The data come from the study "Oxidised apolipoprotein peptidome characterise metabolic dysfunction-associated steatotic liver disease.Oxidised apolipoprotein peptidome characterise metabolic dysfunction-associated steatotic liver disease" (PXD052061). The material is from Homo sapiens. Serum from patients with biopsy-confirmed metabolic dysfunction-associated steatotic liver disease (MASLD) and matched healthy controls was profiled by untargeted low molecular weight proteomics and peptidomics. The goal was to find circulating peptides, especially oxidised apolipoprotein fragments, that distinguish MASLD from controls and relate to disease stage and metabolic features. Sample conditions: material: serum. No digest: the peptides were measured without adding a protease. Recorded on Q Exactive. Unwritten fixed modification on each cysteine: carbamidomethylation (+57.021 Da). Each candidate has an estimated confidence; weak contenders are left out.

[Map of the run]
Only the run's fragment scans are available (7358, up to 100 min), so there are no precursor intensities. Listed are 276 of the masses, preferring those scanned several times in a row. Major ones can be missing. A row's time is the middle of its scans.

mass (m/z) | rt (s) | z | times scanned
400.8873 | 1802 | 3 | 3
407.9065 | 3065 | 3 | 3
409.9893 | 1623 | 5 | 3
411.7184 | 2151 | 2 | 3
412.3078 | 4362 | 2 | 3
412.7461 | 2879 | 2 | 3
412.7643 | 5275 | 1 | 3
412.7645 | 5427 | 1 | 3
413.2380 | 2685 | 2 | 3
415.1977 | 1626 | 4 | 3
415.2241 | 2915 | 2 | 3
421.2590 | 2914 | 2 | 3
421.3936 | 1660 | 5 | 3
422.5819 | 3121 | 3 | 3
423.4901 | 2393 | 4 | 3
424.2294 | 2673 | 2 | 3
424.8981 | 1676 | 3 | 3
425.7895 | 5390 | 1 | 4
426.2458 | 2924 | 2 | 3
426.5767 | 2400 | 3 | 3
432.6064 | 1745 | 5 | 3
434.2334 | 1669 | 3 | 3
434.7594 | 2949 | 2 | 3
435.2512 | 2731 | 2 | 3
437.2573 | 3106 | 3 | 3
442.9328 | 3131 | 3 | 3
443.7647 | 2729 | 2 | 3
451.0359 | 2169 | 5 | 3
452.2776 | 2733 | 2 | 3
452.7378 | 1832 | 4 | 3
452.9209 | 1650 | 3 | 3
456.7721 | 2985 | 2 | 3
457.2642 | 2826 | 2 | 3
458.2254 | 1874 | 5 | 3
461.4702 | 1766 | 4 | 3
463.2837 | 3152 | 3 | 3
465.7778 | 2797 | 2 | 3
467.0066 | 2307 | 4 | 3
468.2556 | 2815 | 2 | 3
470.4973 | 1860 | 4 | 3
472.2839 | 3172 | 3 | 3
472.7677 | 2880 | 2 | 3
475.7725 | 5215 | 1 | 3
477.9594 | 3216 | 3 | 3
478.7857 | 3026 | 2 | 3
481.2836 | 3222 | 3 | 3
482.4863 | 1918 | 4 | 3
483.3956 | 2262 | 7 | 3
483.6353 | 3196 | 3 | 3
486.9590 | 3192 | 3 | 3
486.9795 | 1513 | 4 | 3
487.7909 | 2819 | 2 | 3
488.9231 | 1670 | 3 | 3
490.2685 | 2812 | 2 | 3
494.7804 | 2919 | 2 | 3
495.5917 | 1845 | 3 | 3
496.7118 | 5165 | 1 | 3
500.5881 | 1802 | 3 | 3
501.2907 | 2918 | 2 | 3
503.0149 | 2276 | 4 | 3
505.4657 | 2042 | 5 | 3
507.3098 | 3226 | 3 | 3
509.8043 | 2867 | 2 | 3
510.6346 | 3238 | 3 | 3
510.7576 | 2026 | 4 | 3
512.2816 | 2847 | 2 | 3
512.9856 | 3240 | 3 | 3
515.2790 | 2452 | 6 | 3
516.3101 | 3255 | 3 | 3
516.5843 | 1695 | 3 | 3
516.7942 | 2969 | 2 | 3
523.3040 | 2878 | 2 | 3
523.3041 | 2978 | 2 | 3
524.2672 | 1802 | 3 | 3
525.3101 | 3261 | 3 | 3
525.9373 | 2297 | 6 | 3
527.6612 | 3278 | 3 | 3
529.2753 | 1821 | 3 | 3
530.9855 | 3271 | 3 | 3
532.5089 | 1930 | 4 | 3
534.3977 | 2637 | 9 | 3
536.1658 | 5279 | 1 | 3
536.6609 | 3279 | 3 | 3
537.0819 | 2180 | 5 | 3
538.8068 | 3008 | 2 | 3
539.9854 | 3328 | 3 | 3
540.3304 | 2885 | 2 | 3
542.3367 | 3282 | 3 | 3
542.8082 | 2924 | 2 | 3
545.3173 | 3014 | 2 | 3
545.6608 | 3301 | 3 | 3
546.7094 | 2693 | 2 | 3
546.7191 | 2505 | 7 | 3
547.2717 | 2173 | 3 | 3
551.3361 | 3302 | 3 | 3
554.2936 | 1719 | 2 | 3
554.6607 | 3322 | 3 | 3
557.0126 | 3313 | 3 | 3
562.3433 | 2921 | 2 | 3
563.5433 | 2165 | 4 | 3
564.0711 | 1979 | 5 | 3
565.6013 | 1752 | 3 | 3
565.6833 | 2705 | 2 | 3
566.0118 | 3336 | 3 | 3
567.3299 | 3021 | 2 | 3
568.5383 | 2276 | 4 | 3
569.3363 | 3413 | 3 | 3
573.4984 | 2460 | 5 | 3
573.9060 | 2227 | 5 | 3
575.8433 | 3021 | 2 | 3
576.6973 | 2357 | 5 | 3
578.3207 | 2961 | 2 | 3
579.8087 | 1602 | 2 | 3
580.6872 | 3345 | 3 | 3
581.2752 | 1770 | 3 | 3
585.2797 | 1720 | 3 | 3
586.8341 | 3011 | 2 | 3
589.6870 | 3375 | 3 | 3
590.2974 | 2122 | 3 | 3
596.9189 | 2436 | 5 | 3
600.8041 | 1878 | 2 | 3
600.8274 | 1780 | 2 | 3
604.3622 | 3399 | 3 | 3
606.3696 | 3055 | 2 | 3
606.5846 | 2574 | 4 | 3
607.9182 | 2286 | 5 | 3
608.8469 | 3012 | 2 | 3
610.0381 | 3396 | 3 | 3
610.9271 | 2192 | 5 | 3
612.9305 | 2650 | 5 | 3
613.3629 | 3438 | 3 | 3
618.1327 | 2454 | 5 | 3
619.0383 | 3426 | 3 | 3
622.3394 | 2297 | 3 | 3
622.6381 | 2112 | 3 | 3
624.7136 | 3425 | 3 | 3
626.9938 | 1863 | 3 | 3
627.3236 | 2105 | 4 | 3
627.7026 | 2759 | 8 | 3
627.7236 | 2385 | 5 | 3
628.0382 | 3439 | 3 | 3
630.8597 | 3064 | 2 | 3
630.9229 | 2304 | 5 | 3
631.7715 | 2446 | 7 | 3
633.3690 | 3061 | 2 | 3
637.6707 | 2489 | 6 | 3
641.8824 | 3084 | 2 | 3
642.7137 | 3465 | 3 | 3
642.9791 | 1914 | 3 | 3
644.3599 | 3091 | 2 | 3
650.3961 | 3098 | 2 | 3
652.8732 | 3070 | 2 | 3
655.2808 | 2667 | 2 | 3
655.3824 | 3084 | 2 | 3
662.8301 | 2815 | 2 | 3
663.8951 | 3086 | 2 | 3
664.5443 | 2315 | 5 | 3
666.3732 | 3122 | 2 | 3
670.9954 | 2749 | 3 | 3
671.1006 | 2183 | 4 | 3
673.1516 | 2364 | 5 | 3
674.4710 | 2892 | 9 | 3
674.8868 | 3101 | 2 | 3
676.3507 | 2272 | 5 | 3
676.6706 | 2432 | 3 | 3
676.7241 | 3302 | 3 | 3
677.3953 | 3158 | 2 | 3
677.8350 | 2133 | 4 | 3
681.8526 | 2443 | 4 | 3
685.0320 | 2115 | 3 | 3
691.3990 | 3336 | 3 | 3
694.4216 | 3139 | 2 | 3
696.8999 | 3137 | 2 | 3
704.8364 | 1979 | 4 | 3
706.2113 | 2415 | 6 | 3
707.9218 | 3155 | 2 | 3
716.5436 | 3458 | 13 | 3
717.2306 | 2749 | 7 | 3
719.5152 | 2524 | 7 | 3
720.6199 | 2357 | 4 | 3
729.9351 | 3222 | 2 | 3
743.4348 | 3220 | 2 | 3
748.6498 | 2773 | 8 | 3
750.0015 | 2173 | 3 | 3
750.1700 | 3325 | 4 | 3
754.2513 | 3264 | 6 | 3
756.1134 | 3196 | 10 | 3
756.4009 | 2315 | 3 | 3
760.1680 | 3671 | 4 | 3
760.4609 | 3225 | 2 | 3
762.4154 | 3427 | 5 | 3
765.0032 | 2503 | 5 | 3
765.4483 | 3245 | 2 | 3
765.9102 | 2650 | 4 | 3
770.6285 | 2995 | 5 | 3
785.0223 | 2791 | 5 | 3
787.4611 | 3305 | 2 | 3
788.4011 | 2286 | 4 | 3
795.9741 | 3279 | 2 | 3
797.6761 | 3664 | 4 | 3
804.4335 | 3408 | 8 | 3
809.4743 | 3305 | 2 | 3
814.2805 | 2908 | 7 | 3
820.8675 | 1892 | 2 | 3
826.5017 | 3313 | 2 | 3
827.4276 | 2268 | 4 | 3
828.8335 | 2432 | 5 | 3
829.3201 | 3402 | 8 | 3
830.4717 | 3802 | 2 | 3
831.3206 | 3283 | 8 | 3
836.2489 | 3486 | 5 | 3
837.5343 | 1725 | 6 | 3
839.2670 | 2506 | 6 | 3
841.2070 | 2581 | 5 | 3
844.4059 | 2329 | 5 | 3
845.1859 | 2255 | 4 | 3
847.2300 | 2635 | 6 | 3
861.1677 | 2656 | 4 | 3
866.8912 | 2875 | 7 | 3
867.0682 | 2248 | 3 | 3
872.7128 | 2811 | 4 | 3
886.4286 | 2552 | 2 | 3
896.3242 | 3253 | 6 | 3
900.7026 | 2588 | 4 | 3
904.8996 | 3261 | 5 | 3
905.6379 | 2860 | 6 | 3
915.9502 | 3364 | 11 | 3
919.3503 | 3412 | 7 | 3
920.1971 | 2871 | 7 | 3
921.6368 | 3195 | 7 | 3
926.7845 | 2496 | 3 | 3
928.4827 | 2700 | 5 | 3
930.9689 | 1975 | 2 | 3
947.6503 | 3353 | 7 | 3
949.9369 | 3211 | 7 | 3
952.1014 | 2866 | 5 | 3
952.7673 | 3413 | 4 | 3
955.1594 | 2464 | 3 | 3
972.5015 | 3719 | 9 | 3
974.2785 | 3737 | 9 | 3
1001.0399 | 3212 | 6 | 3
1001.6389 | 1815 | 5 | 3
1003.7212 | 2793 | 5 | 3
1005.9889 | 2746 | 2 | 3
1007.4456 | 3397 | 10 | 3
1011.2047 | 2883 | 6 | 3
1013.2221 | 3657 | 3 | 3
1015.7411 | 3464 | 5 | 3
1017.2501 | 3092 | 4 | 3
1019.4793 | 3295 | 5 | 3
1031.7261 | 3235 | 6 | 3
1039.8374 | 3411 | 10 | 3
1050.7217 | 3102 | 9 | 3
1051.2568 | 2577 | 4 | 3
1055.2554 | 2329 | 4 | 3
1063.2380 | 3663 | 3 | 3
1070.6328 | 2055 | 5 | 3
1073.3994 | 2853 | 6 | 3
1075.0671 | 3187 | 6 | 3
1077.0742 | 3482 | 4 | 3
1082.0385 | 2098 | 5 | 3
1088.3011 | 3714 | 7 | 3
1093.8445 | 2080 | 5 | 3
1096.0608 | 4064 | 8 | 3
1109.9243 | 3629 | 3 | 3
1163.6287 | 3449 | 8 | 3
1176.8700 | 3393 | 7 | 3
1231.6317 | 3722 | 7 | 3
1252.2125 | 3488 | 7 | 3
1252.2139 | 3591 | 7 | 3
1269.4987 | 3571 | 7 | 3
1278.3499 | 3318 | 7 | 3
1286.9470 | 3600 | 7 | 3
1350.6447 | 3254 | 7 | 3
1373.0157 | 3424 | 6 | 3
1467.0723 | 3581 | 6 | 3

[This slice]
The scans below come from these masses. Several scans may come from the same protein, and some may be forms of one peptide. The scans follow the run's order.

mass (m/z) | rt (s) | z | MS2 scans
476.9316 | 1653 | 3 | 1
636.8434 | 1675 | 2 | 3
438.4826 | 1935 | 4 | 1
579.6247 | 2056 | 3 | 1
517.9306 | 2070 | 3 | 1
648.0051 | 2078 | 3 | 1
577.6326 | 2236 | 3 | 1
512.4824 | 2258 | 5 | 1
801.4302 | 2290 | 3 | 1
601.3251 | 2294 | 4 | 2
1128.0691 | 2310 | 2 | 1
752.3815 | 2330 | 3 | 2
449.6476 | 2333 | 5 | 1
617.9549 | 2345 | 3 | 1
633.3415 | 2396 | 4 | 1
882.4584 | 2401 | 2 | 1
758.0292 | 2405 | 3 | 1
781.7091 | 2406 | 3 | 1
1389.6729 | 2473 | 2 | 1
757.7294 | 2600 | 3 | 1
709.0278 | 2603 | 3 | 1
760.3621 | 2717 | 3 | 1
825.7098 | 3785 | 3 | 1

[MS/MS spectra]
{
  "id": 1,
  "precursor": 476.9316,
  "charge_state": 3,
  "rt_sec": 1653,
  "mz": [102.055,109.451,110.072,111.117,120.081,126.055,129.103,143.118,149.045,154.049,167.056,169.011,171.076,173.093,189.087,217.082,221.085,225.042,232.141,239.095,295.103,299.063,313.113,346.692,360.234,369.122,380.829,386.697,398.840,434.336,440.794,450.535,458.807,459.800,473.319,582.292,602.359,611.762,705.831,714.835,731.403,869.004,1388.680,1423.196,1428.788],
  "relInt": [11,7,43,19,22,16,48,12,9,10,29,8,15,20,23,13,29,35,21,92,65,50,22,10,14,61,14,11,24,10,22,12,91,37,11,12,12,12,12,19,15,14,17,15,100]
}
Peak identities: {"232.141": "y2 +GR", "360.234": "y3 +K", "473.319": "y4 +L", "602.359": "y5 +E", "731.403": "y6 +E", "582.292": "b5-NH3", "102.055": "imm E"}
Rank 1: KIDQNVEELKGR (prob. 0.90)

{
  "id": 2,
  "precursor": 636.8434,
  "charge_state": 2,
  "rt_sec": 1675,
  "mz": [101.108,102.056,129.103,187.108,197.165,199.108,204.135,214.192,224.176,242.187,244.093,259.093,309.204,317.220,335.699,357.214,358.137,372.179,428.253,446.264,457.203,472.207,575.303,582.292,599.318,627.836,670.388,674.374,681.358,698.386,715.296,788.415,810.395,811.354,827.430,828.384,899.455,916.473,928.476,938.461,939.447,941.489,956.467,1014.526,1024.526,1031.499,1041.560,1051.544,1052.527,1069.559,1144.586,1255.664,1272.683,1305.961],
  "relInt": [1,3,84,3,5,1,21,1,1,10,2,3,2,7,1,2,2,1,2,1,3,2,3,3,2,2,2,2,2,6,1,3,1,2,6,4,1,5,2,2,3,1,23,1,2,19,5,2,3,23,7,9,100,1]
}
Compared with scan 1, this peptide measures about 156.10 Da lighter. Shifted by that mass: that scan's y3 to 204.135 (y2 here), y4 to 317.220 (y3 here), y5 to 446.264 (y4 here), y6 to 575.303 (y5 here).
Peak identities: {"204.135": "y2 +KG", "317.220": "y3 +L", "446.264": "y4 +E", "575.303": "y5 +E", "674.374": "y6 +V", "788.415": "y7 +N", "916.473": "y8 +Q", "1031.499": "y9 +D", "1144.586": "y10 +I", "242.187": "b2 +KI", "357.214": "b3 +D", "599.318": "b5 +QN", "698.386": "b6 +V", "827.430": "b7 +E", "956.467": "b8 +E", "1069.559": "b9 +L", "187.108": "y2-NH3", "428.253": "y4-H2O", "899.455": "y8-NH3", "224.176": "b2-H2O", "582.292": "b5-NH3", "681.358": "b6-NH3", "810.395": "b7-NH3", "938.461": "b8-H2O", "939.447": "b8-NH3", "1051.544": "b9-H2O", "1052.527": "b9-NH3", "101.108": "a1", "214.192": "a2", "670.388": "a6", "928.476": "a8", "1041.560": "a9", "627.836": "prec-H2O++", "1272.683": "prec", "244.093": "int DQ", "259.093": "int EE", "358.137": "int DQN", "372.179": "int EEL", "457.203": "int DQNV", "472.207": "int NVEE", "102.056": "imm E"}
Rank 1: KIDQNVEELKG (prob. 0.99)

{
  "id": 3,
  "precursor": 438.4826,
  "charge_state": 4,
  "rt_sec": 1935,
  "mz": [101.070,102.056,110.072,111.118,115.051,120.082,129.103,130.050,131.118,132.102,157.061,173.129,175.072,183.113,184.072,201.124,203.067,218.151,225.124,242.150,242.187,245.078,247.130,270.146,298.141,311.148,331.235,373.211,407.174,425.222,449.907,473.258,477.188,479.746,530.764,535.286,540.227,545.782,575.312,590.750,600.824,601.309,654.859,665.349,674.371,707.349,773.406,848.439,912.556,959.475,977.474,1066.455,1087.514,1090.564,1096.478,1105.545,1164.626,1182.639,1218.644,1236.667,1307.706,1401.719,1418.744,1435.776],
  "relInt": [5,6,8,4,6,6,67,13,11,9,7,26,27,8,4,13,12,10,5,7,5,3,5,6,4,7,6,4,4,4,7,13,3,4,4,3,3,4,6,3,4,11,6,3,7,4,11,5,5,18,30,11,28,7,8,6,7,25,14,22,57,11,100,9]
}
Peak identities: {"218.151": "y2 +KA", "331.235": "y3 +L", "575.312": "y5 +DE", "1236.667": "y11", "1307.706": "y12 +A", "1435.776": "y13 +Q", "203.067": "b2 +DS", "201.124": "y2-NH3", "1218.644": "y11-H2O", "1418.744": "y13-NH3", "298.141": "b3-H2O", "175.072": "a2", "101.070": "imm Q", "102.056": "imm E", "110.072": "imm H"}
Rank 1: DSLQASLRPHADELKA (prob. 0.90)

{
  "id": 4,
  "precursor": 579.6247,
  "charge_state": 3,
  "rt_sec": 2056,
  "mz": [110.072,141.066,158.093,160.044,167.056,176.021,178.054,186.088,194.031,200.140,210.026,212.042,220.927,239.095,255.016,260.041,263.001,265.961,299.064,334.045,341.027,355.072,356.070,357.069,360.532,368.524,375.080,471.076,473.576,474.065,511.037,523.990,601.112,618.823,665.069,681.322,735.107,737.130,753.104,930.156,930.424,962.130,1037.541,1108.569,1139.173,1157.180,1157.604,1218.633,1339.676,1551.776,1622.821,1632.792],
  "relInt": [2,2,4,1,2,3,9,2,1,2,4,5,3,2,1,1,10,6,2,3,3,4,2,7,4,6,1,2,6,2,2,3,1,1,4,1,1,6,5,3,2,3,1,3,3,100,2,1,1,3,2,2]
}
Peak identities: {"681.322": "y6", "1037.541": "y9 +SLR", "1108.569": "y10 +A", "618.823": "y11++ +Q", "1551.776": "y14 +DSL", "1622.821": "y15 +A", "186.088": "b2 +NA", "1218.633": "y11-H2O", "158.093": "a2", "110.072": "imm H"}
Rank 1: NADSLQASLRPHADEL (prob. 0.90)

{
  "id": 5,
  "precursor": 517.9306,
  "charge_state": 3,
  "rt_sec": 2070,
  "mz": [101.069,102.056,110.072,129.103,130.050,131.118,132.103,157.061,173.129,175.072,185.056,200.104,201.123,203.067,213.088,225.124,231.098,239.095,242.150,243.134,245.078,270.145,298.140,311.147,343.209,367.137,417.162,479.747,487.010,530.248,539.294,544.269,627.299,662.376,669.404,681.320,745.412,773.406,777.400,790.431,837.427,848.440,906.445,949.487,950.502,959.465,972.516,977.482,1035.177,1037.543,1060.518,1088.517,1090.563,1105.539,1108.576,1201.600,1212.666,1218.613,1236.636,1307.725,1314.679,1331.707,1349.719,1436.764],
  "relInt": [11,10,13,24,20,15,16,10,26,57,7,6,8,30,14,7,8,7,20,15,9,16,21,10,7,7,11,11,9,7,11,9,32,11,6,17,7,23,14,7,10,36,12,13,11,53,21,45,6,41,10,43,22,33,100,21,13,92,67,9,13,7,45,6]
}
Compared with scan 4, this peptide measures about 185.08 Da lighter. Recurring here: scan 4's y6, y9 and y10.
Peak identities: {"132.103": "y1 +L", "681.320": "y6", "837.427": "y7 +R", "950.502": "y8 +L", "1037.543": "y9 +S", "1108.576": "y10 +A", "1236.636": "y11 +Q", "1349.719": "y12 +L", "1436.764": "y13 +S", "203.067": "b2 +DS", "243.134": "y2-H2O", "1090.563": "y10-H2O", "1218.613": "y11-H2O", "1331.707": "y12-H2O", "185.056": "b2-H2O", "298.140": "b3-H2O", "175.072": "a2", "173.129": "int SL-CO", "200.104": "int QA", "201.123": "int SL", "242.150": "int LQ", "245.078": "int DE", "102.056": "imm E", "110.072": "imm H"}
Rank 1: DSLQASLRPHADEL (prob. 0.99)

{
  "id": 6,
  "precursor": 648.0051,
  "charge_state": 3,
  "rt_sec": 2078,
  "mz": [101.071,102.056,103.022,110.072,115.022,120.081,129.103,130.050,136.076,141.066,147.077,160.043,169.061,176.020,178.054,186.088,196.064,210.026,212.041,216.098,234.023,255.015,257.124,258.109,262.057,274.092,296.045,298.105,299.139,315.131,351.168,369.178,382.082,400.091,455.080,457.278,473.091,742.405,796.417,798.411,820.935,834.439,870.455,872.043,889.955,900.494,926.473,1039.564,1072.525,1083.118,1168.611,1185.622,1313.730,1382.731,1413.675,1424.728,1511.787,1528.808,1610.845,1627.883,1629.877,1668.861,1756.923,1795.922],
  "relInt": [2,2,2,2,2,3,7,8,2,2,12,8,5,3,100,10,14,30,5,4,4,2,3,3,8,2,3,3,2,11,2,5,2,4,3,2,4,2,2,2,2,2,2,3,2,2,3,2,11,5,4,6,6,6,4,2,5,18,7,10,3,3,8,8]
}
Peak identities: {"147.077": "y1 +Q", "900.494": "y7", "1072.525": "y9 +GD", "1185.622": "y10 +I", "1313.730": "y11 +K", "1528.808": "y13 +SQ", "1627.883": "y14 +V", "1756.923": "y15 +E", "186.088": "b2 +AN", "315.131": "b3 +E", "834.439": "b15++", "1795.922": "b16 +Q", "130.050": "y1-NH3", "257.124": "y2-H2O", "258.109": "y2-NH3", "1168.611": "y10-NH3", "1511.787": "y13-NH3", "1610.845": "y14-NH3", "169.061": "b2-NH3", "298.105": "b3-NH3", "889.955": "b16-NH3++", "457.278": "int SQKI", "101.071": "imm Q", "102.056": "imm E"}
Rank 1: ANEVSQKIGDNLRELQQ (prob. 0.99)

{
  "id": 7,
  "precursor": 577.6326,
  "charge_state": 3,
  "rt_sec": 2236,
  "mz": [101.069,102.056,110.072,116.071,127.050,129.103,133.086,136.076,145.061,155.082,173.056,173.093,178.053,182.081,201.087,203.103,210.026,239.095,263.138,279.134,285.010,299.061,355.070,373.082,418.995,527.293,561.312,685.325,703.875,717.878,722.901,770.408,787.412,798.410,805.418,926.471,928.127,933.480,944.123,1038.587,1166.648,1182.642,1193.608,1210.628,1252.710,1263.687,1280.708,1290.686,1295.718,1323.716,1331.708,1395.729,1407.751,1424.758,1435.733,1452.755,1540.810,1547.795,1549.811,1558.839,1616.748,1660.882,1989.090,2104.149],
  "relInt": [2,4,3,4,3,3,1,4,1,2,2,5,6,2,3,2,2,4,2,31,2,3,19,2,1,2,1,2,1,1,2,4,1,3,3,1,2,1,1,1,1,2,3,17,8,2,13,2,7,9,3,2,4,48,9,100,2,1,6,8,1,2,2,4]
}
Peak identities: {"182.081": "y1 +Y", "279.134": "y2 +P", "805.418": "y6", "933.480": "y7 +Q", "1331.708": "y10 +REL", "722.901": "y11++ +L", "1558.839": "y12 +N", "173.056": "b2 +GD", "685.325": "b6", "798.410": "b7 +L", "926.471": "b8 +Q", "1210.628": "b10 +QR", "1323.716": "b11 +L", "1452.755": "b12 +E", "1549.811": "b13 +P", "787.412": "y6-H2O", "1193.608": "b10-NH3", "1435.733": "b12-NH3", "717.878": "b12-H2O++", "145.061": "a2", "1182.642": "a10", "1295.718": "a11", "1424.758": "a12", "527.293": "int RELQ", "102.056": "imm E", "136.076": "imm Y"}
Rank 1: GDNLRELQQRLEPY (prob. 0.99)

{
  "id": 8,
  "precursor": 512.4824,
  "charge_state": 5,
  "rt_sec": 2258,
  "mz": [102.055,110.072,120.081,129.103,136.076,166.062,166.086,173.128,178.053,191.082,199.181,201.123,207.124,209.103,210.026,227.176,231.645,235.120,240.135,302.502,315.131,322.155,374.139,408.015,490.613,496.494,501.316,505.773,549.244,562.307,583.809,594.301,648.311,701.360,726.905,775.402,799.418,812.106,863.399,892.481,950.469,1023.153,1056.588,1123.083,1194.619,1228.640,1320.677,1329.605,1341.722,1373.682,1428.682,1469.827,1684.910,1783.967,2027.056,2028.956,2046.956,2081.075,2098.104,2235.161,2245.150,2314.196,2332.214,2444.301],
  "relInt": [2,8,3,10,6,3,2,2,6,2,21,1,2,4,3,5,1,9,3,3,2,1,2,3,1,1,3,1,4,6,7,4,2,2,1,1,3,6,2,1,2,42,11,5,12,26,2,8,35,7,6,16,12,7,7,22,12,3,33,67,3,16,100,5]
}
Peak identities: {"1056.588": "y8", "1228.640": "y10 +GD", "1341.722": "y11 +I", "1469.827": "y12 +K", "490.613": "y12+++", "1684.910": "y14 +SQ", "562.307": "y14+++", "1783.967": "y15 +V", "2027.056": "y17 +NE", "2098.104": "y18 +A", "2235.161": "y19 +H", "2332.214": "y20 +P", "227.176": "b2 +LL", "775.402": "b7", "726.905": "y12-NH3++", "2081.075": "y18-NH3", "2314.196": "y20-H2O", "199.181": "a2", "207.124": "int PH-CO", "209.103": "int HA", "235.120": "int PH", "315.131": "int ANE", "549.244": "int PHANE", "648.311": "int PHANEV", "102.055": "imm E", "110.072": "imm H"}
Rank 1: LLPHANEVSQKIGDNLRELQQR (prob. 0.90)

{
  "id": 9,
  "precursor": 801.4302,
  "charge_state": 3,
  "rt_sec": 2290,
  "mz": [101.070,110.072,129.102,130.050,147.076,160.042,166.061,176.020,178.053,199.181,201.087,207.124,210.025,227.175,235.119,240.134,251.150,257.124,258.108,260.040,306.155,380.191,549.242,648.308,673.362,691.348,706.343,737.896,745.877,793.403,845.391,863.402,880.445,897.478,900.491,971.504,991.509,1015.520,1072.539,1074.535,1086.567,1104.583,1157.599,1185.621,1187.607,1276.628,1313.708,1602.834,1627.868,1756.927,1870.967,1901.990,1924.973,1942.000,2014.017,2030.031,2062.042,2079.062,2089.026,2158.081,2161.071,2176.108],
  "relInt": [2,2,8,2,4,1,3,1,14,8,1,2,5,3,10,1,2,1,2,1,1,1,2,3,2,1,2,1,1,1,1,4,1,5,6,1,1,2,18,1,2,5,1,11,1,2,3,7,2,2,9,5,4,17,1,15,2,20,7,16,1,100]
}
Against scan 8, this peptide measures about 156.11 Da lighter. Recurring here: that scan's b2. Shifted by that mass: scan 8's y8 to 900.491 (y7 here), y10 to 1072.539 (y9 here), y11 to 1185.621 (y10 here), y12 to 1313.708 (y11 here), y15 to 1627.868 (y14 here).
Peak identities: {"147.076": "y1 +Q", "673.362": "y5", "900.491": "y7 +NL", "1015.520": "y8 +D", "1072.539": "y9 +G", "1185.621": "y10 +I", "1313.708": "y11 +K", "1627.868": "y14 +VSQ", "1756.927": "y15 +E", "1870.967": "y16 +N", "1942.000": "y17 +A", "971.504": "y17++", "2079.062": "y18 +H", "2176.108": "y19 +P", "227.175": "b2 +LL", "130.050": "y1-NH3", "257.124": "y2-H2O", "258.108": "y2-NH3", "1924.973": "y17-NH3", "2062.042": "y18-NH3", "2158.081": "y19-H2O", "199.181": "a2", "207.124": "int PH-CO", "235.119": "int PH", "306.155": "int PHA", "549.242": "int PHANE", "648.308": "int PHANEV", "101.070": "imm Q", "110.072": "imm H"}
Rank 1: LLPHANEVSQKIGDNLRELQQ (prob. 0.99)

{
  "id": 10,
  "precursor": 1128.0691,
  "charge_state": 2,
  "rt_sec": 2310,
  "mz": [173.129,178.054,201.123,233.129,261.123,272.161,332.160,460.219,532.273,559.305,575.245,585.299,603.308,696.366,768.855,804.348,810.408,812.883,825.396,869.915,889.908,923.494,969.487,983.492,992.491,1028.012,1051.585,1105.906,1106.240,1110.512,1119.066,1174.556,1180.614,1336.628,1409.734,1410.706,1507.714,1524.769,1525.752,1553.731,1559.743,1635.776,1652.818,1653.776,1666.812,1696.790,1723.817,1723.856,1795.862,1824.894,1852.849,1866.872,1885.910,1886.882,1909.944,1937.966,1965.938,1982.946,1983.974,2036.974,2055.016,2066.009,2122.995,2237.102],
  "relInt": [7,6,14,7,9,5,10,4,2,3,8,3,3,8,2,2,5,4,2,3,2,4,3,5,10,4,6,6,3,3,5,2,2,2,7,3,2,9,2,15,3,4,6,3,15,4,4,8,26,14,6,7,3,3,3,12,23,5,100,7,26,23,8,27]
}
Peak identities: {"559.305": "y5", "696.366": "y6 +H", "810.408": "y7 +N", "923.494": "y8 +L", "1051.585": "y9 +K", "1180.614": "y10 +E", "1409.734": "y12 +TQ", "1524.769": "y13 +D", "1652.818": "y14 +Q", "1723.856": "y15 +A", "1983.974": "y17 +PY", "992.491": "y17++", "2055.016": "y18 +A", "1028.012": "y18++", "201.123": "b2 +SL", "272.161": "b3 +A", "532.273": "b5 +PY", "603.308": "b6 +A", "1824.894": "b16", "1937.966": "b17 +L", "969.487": "b17++", "1507.714": "y13-NH3", "1635.776": "y14-NH3", "1965.938": "y17-H2O", "983.492": "y17-H2O++", "2036.974": "y18-H2O", "585.299": "b6-H2O", "173.129": "a2", "1119.066": "prec-H2O++", "233.129": "int PY-CO", "261.123": "int PY", "332.160": "int APY", "460.219": "int PYAQ", "575.245": "int PYAQD"}
Rank 1: SLAPYAQDTQEKLNHQLEGL (prob. 0.99)

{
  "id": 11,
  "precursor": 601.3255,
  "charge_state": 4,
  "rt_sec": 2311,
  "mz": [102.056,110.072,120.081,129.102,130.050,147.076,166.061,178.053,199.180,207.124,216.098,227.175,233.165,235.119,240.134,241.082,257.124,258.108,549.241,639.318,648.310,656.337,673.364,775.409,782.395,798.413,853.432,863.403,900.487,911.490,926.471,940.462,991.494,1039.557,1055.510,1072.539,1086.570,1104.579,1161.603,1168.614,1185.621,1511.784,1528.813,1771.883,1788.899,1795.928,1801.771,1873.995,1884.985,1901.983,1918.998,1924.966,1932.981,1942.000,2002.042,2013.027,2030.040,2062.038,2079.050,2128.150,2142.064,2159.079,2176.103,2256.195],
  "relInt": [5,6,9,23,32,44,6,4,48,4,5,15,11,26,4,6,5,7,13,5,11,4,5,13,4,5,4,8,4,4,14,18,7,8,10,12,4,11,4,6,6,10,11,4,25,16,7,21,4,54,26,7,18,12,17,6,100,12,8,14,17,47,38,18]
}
The same neutral mass as scan 9, in a different charge state and at about the same time. Recurring here: scan 9's y1, y5, y7, y9, y10, y17, y18 and y19.
Peak identities: {"147.076": "y1 +Q", "673.364": "y5", "900.487": "y7 +NL", "1072.539": "y9 +GD", "1185.621": "y10 +I", "1528.813": "y13 +SQK", "1942.000": "y17", "2079.050": "y18 +H", "2176.103": "y19 +P", "227.175": "b2 +LL", "775.409": "b7", "2128.150": "b19", "2256.195": "b20 +Q", "130.050": "y1-NH3", "257.124": "y2-H2O", "258.108": "y2-NH3", "656.337": "y5-NH3", "1055.510": "y9-NH3", "1511.784": "y13-NH3", "1924.966": "y17-NH3", "2062.038": "y18-NH3", "2159.079": "y19-NH3", "199.180": "a2", "207.124": "int PH-CO", "216.098": "int SQ", "235.119": "int PH", "549.241": "int PHANE", "648.310": "int PHANEV", "102.056": "imm E", "110.072": "imm H"}
Rank 1: LLPHANEVSQKIGDNLRELQQ (prob. 0.99)

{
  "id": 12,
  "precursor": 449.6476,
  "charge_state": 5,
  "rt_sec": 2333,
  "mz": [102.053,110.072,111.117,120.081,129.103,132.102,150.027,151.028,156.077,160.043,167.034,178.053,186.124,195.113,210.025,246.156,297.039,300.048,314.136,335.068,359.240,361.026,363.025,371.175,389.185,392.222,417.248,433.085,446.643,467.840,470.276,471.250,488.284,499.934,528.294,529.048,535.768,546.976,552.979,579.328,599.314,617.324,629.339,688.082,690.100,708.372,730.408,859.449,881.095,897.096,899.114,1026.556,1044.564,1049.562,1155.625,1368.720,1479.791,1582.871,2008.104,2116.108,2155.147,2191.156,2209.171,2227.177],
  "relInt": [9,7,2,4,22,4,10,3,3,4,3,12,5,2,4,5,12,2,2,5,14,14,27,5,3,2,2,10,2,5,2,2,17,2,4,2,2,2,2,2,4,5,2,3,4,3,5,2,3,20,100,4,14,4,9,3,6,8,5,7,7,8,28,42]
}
Peak identities: {"246.156": "y2 +RA", "359.240": "y3 +L", "488.284": "y4 +E", "617.324": "y5 +E", "730.408": "y6 +L", "859.449": "y7 +E", "1044.564": "y9 +GK", "579.328": "y10++ +I", "708.372": "y12++ +EE", "552.979": "y14+++ +LK", "2116.108": "y18", "629.339": "b11++", "2155.147": "b18", "470.276": "y4-H2O", "471.250": "y4-NH3", "599.314": "y5-H2O", "1026.556": "y9-H2O", "1049.562": "y18-H2O++", "314.136": "b3-NH3", "535.768": "b9-NH3++", "1368.720": "b12-NH3"}
Rank 1: KDSEKLKEEIGKELEELRA (prob. 0.99)

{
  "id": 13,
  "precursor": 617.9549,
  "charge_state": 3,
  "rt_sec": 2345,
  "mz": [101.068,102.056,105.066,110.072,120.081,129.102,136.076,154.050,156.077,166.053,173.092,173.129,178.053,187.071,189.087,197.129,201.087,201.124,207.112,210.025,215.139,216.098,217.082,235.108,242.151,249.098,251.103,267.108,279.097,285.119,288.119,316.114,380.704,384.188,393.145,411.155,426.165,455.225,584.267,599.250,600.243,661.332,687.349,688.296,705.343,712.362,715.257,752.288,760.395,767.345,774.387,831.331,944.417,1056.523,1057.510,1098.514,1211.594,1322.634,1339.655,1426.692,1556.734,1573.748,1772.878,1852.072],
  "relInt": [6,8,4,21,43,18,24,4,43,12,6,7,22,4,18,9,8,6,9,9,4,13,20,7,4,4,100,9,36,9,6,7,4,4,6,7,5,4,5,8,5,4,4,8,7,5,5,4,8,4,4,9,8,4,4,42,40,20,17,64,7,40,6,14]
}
Peak identities: {"156.077": "y1 +H", "285.119": "y2 +E", "384.188": "y3 +V", "455.225": "y4 +A", "584.267": "y5 +E", "712.362": "y6 +K", "1098.514": "y10", "1211.594": "y11 +L", "1339.655": "y12 +Q", "1426.692": "y13 +S", "1573.748": "y14 +F", "279.097": "b2 +DY", "426.165": "b3 +F", "267.108": "y2-H2O", "1322.634": "y12-NH3", "661.332": "y12-H2O++", "1556.734": "y14-NH3", "251.103": "a2", "173.092": "int EA-CO", "173.129": "int LS-CO", "201.087": "int EA", "201.124": "int LS", "207.112": "int FS-CO", "216.098": "int SQ", "235.108": "int FS", "242.151": "int QL", "102.056": "imm E", "110.072": "imm H", "120.081": "imm F", "136.076": "imm Y"}
Rank 1: DYFSQLSNNAKEAVEH (prob. 0.99)

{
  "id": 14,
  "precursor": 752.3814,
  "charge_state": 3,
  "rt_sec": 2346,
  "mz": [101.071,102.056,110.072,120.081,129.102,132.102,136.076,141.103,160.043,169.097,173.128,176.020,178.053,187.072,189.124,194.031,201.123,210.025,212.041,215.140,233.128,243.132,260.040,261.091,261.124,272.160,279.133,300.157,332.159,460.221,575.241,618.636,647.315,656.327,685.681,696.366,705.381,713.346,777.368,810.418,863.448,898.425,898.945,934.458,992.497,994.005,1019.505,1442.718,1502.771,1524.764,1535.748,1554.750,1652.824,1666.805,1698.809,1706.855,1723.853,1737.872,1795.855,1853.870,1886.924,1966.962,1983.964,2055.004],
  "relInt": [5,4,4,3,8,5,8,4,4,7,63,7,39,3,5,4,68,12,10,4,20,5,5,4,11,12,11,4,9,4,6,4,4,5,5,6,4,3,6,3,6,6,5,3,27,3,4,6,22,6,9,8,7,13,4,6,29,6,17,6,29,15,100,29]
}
The same neutral mass as scan 10, at another charge. Shared peaks include that scan's y6, y7, y13, y14, y15, y17, y17++ and y18.
Peak identities: {"132.102": "y1 +L", "189.124": "y2 +G", "696.366": "y6", "810.418": "y7 +N", "705.381": "y12++", "1524.764": "y13 +D", "1652.824": "y14 +Q", "1723.853": "y15 +A", "1886.924": "y16 +Y", "1983.964": "y17 +P", "992.497": "y17++", "2055.004": "y18 +A", "201.123": "b2 +SL", "272.160": "b3 +A", "300.157": "y3-H2O", "1706.855": "y15-NH3", "1966.962": "y17-NH3", "1019.505": "y18-NH3++", "173.128": "a2", "141.103": "int AP-CO", "169.097": "int AP", "187.072": "int EG", "215.140": "int LE-CO", "233.128": "int PY-CO", "243.132": "int LE", "261.124": "int PY", "332.159": "int APY", "460.221": "int PYAQ", "101.071": "imm Q", "102.056": "imm E", "110.072": "imm H", "136.076": "imm Y"}
Rank 1: SLAPYAQDTQEKLNHQLEGL (prob. 0.99)

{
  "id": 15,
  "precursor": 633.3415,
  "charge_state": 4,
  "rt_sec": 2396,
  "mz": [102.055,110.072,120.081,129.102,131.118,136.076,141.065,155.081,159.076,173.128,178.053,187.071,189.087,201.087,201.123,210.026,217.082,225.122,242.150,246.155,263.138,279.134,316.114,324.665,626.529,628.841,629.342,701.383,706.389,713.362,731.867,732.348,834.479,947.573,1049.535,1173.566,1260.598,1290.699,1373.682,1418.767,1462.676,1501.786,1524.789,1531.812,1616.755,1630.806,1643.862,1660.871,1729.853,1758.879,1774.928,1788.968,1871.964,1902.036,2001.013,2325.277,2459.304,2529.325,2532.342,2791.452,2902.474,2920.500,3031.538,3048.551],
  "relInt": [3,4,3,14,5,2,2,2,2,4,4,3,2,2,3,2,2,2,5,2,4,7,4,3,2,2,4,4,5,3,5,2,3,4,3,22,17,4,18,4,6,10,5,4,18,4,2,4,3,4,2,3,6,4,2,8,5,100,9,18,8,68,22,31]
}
Peak identities: {"279.134": "y2 +PY", "706.389": "y6", "834.479": "y7 +K", "947.573": "y8 +L", "1418.767": "y12", "1774.928": "y15 +IDQ", "701.383": "y18+++ +KAK", "2459.304": "y21 +DEL", "187.071": "b2 +AD", "316.114": "b3 +E", "1643.862": "y14-H2O", "159.076": "a2", "628.841": "prec-H2O++++", "102.055": "imm E", "136.076": "imm Y"}
Rank 1: ADELKAKIDQNVEELKGRLTPY (prob. 0.90)

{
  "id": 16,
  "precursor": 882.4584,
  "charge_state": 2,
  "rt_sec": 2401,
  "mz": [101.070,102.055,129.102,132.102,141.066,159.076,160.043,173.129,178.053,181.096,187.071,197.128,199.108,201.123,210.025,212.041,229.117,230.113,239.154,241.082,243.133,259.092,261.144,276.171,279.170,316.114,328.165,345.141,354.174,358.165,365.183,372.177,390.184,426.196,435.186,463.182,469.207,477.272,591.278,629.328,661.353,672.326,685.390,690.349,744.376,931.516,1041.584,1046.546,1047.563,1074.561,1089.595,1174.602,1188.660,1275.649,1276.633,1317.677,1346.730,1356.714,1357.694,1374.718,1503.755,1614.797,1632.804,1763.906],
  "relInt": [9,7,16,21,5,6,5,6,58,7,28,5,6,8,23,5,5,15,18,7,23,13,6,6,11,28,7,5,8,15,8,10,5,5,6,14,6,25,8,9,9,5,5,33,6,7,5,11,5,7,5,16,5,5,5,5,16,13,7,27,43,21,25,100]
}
Peak identities: {"132.102": "y1 +L", "261.144": "y2 +E", "390.184": "y3 +E", "1074.561": "y9", "187.071": "b2 +AD", "316.114": "b3 +E", "463.182": "b4 +F", "591.278": "b5 +K", "690.349": "b6 +V", "931.516": "b8 +KI", "1046.546": "b9 +D", "1174.602": "b10 +Q", "1275.649": "b11 +T", "1374.718": "b12 +V", "1503.755": "b13 +E", "1632.804": "b14 +E", "243.133": "y2-H2O", "372.177": "y3-H2O", "672.326": "b6-H2O", "629.328": "b11-H2O++", "1356.714": "b12-H2O", "1357.694": "b12-NH3", "1614.797": "b14-H2O", "159.076": "a2", "435.186": "a4", "1346.730": "a12", "1763.906": "prec", "173.129": "int TV-CO", "201.123": "int TV", "229.117": "int ID", "230.113": "int QT", "241.082": "int EE-H2O", "259.092": "int EE", "276.171": "int FK", "345.141": "int DQT", "101.070": "imm Q", "102.055": "imm E"}
Rank 1: ADEFKVKIDQTVEEL (prob. 0.99)

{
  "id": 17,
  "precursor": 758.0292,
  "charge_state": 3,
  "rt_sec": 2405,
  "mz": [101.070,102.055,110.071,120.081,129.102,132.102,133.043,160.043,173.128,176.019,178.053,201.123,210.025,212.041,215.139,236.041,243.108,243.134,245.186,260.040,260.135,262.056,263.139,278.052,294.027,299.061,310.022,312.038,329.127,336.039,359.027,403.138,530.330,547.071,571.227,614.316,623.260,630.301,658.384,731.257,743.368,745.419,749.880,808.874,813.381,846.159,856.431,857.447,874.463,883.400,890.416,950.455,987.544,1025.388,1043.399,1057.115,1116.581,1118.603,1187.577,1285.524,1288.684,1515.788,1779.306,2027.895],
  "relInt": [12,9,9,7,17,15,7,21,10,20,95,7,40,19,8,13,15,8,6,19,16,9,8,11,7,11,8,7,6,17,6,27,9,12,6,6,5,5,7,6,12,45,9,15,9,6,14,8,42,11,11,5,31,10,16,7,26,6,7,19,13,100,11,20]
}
Peak identities: {"132.102": "y1 +L", "245.186": "y2 +L", "530.330": "y4 +RE", "658.384": "y5 +Q", "745.419": "y6 +S", "874.463": "y7 +E", "987.544": "y8 +L", "1116.581": "y9 +E", "243.108": "b3 +GGQ", "403.138": "b4 +C", "571.227": "b6 +PA", "731.257": "b7 +C", "1043.399": "b11", "1285.524": "b13 +LE", "2027.895": "b19", "1025.388": "b11-H2O", "329.127": "int CPA", "101.070": "imm Q", "102.055": "imm E", "133.043": "imm C(cam)"}
Rank 1: GGQCPACGGPTLELESQRELL (prob. 0.99)

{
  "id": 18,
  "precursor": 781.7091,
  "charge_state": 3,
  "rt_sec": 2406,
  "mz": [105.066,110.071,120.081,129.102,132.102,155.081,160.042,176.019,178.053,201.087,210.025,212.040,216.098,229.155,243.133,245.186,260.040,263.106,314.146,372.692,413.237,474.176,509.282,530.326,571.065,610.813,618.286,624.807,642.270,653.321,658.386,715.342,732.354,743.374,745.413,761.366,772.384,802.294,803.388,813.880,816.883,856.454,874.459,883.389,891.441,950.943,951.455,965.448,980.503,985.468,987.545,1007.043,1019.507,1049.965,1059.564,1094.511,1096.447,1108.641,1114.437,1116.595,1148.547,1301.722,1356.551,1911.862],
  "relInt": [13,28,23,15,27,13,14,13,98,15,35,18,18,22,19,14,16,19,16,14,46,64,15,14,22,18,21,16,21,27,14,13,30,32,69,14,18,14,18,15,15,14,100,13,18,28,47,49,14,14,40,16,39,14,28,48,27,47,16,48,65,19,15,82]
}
Compared with scan 17, this peptide measures about 71.04 Da heavier. Shared peaks include that scan's y1, y2, y4, y5, y6, y7, y8 and y9. Moved by the same mass: scan 17's b3 to 314.146 (b4 here), b4 to 474.176 (b5 here), b6 to 642.270 (b7 here), b7 to 802.294 (b8 here), b11 to 1114.437 (b12 here).
Peak identities: {"132.102": "y1 +L", "245.186": "y2 +L", "530.326": "y4 +RE", "658.386": "y5 +Q", "745.413": "y6 +S", "874.459": "y7 +E", "987.545": "y8 +L", "1116.595": "y9 +E", "314.146": "b4", "474.176": "b5 +C", "642.270": "b7 +PA", "802.294": "b8 +C", "1114.437": "b12", "1356.551": "b14 +LE", "1049.965": "b20++", "856.454": "y7-H2O"}
Rank 1: AGGQCPACGGPTLELESQRELL (prob. 0.99)

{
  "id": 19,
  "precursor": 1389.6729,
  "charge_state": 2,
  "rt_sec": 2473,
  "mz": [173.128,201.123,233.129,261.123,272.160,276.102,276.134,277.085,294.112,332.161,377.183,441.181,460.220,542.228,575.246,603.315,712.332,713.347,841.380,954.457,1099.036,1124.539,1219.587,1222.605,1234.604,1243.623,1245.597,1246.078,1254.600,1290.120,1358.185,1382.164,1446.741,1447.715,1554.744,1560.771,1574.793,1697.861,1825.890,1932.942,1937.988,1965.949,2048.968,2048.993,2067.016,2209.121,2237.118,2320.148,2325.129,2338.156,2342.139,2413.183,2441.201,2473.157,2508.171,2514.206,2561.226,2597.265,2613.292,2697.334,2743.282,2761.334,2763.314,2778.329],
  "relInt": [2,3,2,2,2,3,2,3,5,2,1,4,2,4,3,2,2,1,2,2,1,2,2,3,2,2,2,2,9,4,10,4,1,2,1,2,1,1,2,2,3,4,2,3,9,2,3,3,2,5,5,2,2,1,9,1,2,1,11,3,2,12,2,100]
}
Compared with scan 10, this peptide measures about 523.21 Da heavier. Recurring here: scan 10's b2, b3, b6 and b17. Shifted by that mass: scan 10's y6 to 1219.587 (y10 here), y9 to 1574.793 (y13 here), y12 to 1932.942 (y16 here).
Peak identities: {"294.112": "y2 +QM[+15.9949]", "441.181": "y3 +F", "542.228": "y4 +T", "712.332": "y6 +GL", "841.380": "y7 +E", "954.457": "y8 +L", "1219.587": "y10 +HQ", "1574.793": "y13 +KLN", "1932.942": "y16 +TQE", "201.123": "b2 +SL", "272.160": "b3 +A", "603.315": "b6 +PYA", "1937.988": "b17", "2067.016": "b18 +E", "2237.118": "b20 +GL", "2338.156": "b21 +T", "2613.292": "b23 +FQ", "276.102": "y2-H2O", "277.085": "y2-NH3", "377.183": "y3-CH4SO", "1245.597": "y21-NH3++", "2561.226": "y22-NH3", "2048.993": "b18-H2O", "2320.148": "b21-H2O", "1234.604": "b22-NH3++", "173.128": "a2", "2209.121": "a20", "2778.329": "prec", "332.161": "int APY", "460.220": "int PYAQ", "575.246": "int PYAQD"}
Rank 1: SLAPYAQDTQEKLNHQLEGLTFQM[+15.9949] (prob. 0.99)

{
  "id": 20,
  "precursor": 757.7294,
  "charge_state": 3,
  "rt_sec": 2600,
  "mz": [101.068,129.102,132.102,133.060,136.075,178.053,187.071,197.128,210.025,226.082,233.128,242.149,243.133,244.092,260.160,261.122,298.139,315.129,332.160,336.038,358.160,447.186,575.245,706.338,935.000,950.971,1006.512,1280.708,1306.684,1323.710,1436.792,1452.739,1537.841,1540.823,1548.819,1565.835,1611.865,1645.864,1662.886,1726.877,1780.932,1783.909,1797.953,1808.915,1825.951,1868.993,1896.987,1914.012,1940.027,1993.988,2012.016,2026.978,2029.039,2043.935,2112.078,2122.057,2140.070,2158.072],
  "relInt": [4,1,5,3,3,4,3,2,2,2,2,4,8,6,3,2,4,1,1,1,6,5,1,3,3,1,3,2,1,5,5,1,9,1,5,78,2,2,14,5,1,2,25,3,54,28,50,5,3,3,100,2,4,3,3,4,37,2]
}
Peak identities: {"132.102": "y1 +L", "260.160": "y2 +Q", "706.338": "y6", "2158.072": "y18", "1323.710": "b11", "1436.792": "b12 +L", "1565.835": "b13 +E", "1662.886": "b14 +P", "1825.951": "b15 +Y", "1896.987": "b16 +A", "2012.016": "b17 +D", "1006.512": "b17++", "2140.070": "b18 +Q", "242.149": "y2-H2O", "243.133": "y2-NH3", "358.160": "y3-NH3", "1306.684": "b11-NH3", "1548.819": "b13-NH3", "1645.864": "b14-NH3", "1808.915": "b15-NH3", "1993.988": "b17-H2O", "2122.057": "b18-H2O", "1537.841": "a13", "1797.953": "a15", "1868.993": "a16", "2112.078": "a18", "187.071": "int AD", "233.128": "int PY-CO", "244.092": "int DQ", "261.122": "int PY", "315.129": "int ADQ", "332.160": "int PYA", "447.186": "int PYAD", "575.245": "int PYADQ", "136.075": "imm Y"}
Rank 1: IGDNLRELQQRLEPYADQL (prob. 0.99)

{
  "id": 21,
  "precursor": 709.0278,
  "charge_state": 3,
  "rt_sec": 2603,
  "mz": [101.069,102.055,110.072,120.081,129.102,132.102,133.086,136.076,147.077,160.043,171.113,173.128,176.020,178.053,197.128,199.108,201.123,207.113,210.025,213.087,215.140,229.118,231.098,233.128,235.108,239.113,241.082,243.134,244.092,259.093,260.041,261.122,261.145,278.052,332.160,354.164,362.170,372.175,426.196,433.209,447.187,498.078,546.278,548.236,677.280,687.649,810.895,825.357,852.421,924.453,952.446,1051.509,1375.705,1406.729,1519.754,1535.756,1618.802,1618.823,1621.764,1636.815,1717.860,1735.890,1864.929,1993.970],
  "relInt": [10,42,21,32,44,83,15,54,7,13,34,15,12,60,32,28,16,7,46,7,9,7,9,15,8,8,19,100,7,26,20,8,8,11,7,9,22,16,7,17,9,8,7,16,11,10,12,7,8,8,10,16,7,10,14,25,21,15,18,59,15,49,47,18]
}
Relative to scan 16, the neutral mass is about 361.16 Da heavier. The peaks in common include scan 16's y1 and y2. Moved by the same mass: scan 16's b2 to 548.236 (b5 here), b3 to 677.280 (b6 here), b5 to 952.446 (b8 here), b6 to 1051.509 (b9 here), b11 to 1636.815 (b14 here).
Peak identities: {"132.102": "y1 +L", "261.145": "y2 +E", "199.108": "b2 +TP", "362.170": "b3 +Y", "433.209": "b4 +A", "548.236": "b5 +D", "677.280": "b6 +E", "952.446": "b8 +FK", "1051.509": "b9 +V", "1636.815": "b14", "1735.890": "b15 +V", "1864.929": "b16 +E", "1993.970": "b17 +E", "243.134": "y2-H2O", "372.175": "y3-H2O", "1618.802": "b14-H2O", "924.453": "b16-NH3++", "171.113": "a2", "173.128": "int TV-CO", "201.123": "int TV", "207.113": "int YA-CO", "229.118": "int ID", "231.098": "int EE-CO", "233.128": "int PY-CO", "235.108": "int YA", "241.082": "int EE-H2O", "244.092": "int DQ", "259.093": "int EE", "261.122": "int PY", "332.160": "int PYA", "447.187": "int PYAD", "102.055": "imm E", "120.081": "imm F", "136.076": "imm Y"}
Rank 1: TPYADEFKVKIDQTVEEL (prob. 0.99)

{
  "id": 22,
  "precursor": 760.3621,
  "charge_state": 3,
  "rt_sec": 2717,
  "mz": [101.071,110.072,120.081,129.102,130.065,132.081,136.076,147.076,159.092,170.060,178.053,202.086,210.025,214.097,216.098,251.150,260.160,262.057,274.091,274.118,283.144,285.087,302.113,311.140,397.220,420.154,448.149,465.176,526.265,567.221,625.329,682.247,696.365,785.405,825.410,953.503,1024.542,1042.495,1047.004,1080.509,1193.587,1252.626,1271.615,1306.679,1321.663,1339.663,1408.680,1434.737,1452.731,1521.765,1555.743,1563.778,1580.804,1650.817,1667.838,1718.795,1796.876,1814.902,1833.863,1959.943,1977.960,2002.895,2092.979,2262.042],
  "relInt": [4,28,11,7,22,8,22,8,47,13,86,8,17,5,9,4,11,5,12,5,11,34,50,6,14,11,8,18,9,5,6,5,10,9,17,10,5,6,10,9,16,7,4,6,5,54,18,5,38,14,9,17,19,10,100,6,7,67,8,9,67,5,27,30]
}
Peak identities: {"147.076": "y1 +Q", "260.160": "y2 +L", "397.220": "y3 +H", "526.265": "y4 +E", "625.329": "y5 +V", "696.365": "y6 +A", "825.410": "y7 +E", "953.503": "y8 +K", "1024.542": "y9 +A", "1252.626": "y11 +NN", "1339.663": "y12 +S", "1452.731": "y13 +L", "1580.804": "y14 +Q", "1667.838": "y15 +S", "1814.902": "y16 +F", "1977.960": "y17 +Y", "2092.979": "y18 +D", "1047.004": "y18++", "302.113": "b2 +WD", "465.176": "b3 +Y", "1321.663": "y12-H2O", "1434.737": "y13-H2O", "1563.778": "y14-NH3", "1650.817": "y15-NH3", "1796.876": "y16-H2O", "1959.943": "y17-H2O", "2002.895": "b17-NH3", "274.118": "a2", "216.098": "int SQ", "251.150": "int HL", "283.144": "int YF-CO", "311.140": "int YF", "101.071": "imm Q", "110.072": "imm H", "120.081": "imm F", "136.076": "imm Y", "159.092": "imm W"}
Rank 1: WDYFSQLSNNAKEAVEHLQ (prob. 0.99)

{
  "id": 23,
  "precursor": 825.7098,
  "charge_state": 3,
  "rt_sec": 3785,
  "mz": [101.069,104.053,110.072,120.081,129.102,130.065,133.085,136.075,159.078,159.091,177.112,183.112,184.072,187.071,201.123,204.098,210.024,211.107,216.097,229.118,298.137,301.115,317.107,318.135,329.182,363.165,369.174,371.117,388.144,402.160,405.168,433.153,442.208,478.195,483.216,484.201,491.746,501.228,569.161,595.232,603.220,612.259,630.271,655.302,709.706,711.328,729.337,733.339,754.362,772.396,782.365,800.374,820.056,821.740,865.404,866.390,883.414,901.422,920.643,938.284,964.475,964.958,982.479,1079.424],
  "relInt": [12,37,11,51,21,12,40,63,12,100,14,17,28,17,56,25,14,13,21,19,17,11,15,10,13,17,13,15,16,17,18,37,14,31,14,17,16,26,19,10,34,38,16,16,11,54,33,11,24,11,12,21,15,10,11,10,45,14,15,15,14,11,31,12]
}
Peak identities: {"204.098": "y2 +NA", "318.135": "y3 +N", "405.168": "y4 +S", "733.339": "y7 +SQL", "229.118": "b2 +EV", "630.271": "b6", "729.337": "b7 +V", "800.374": "b8 +A", "901.422": "b9 +T", "187.071": "y2-NH3", "301.115": "y3-NH3", "388.144": "y4-NH3", "501.228": "y5-NH3", "211.107": "b2-H2O", "298.137": "b3-H2O", "369.174": "b4-H2O", "484.201": "b5-H2O", "612.259": "b6-H2O", "711.328": "b7-H2O", "782.365": "b8-H2O", "883.414": "b9-H2O", "982.479": "b10-H2O", "201.123": "a2", "216.097": "int SQ", "329.182": "int SQL", "363.165": "int FSQ", "402.160": "int SADQ", "433.153": "int MWD", "101.069": "imm Q", "104.053": "imm M", "120.081": "imm F", "136.075": "imm Y", "159.091": "imm W"}
Rank 1: EVSADQVATVMWDYFSQLSNNA (prob. 0.90)

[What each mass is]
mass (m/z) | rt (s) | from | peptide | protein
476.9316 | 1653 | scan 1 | KIDQNVEELKGR | APOA4
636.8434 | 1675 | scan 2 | KIDQNVEELKG | APOA4
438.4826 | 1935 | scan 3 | DSLQASLRPHADELKA | APOA4
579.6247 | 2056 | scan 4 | NADSLQASLRPHADEL | APOA4
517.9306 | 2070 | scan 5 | DSLQASLRPHADEL | APOA4
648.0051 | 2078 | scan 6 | ANEVSQKIGDNLRELQQ | APOA4
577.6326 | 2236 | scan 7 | GDNLRELQQRLEPY | APOA4
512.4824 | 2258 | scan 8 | LLPHANEVSQKIGDNLRELQQR | APOA4
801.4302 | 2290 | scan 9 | LLPHANEVSQKIGDNLRELQQ | APOA4
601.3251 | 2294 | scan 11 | LLPHANEVSQKIGDNLRELQQ | APOA4
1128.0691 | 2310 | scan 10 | SLAPYAQDTQEKLNHQLEGL | APOA4
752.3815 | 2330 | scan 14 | SLAPYAQDTQEKLNHQLEGL | APOA4
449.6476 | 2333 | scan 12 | KDSEKLKEEIGKELEELRA | APOA4
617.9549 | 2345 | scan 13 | DYFSQLSNNAKEAVEH | APOA4
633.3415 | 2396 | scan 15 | ADELKAKIDQNVEELKGRLTPY | APOA4
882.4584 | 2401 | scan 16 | ADEFKVKIDQTVEEL | APOA4
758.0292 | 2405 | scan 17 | GGQCPACGGPTLELESQRELL | INHBC
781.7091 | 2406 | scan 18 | AGGQCPACGGPTLELESQRELL | INHBC
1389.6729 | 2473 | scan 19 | SLAPYAQDTQEKLNHQLEGLTFQM[+15.9949] | APOA4
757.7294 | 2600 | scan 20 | IGDNLRELQQRLEPYADQL | APOA4
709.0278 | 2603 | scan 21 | TPYADEFKVKIDQTVEEL | APOA4
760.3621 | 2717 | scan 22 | WDYFSQLSNNAKEAVEHLQ | APOA4
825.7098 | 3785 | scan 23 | EVSADQVATVMWDYFSQLSNNA | APOA4

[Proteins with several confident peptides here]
- Scans 1, 2, 3, 4, 5, 6, 7, 8, 9, 10, 11, 12, 13, 14, 15, 16, 19, 20, 21, 22 and 23: 19 peptides of Apolipoprotein A-IV (APOA4, P06727). These scans cover residues 21-50, 93-111, 113-142, 171-219 and 222-245 of its 396 residues.
- Scans 17 and 18: 2 peptides of Inhibin beta C chain (INHBC, P55103). These scans cover residues 22-43 of its 352 residues.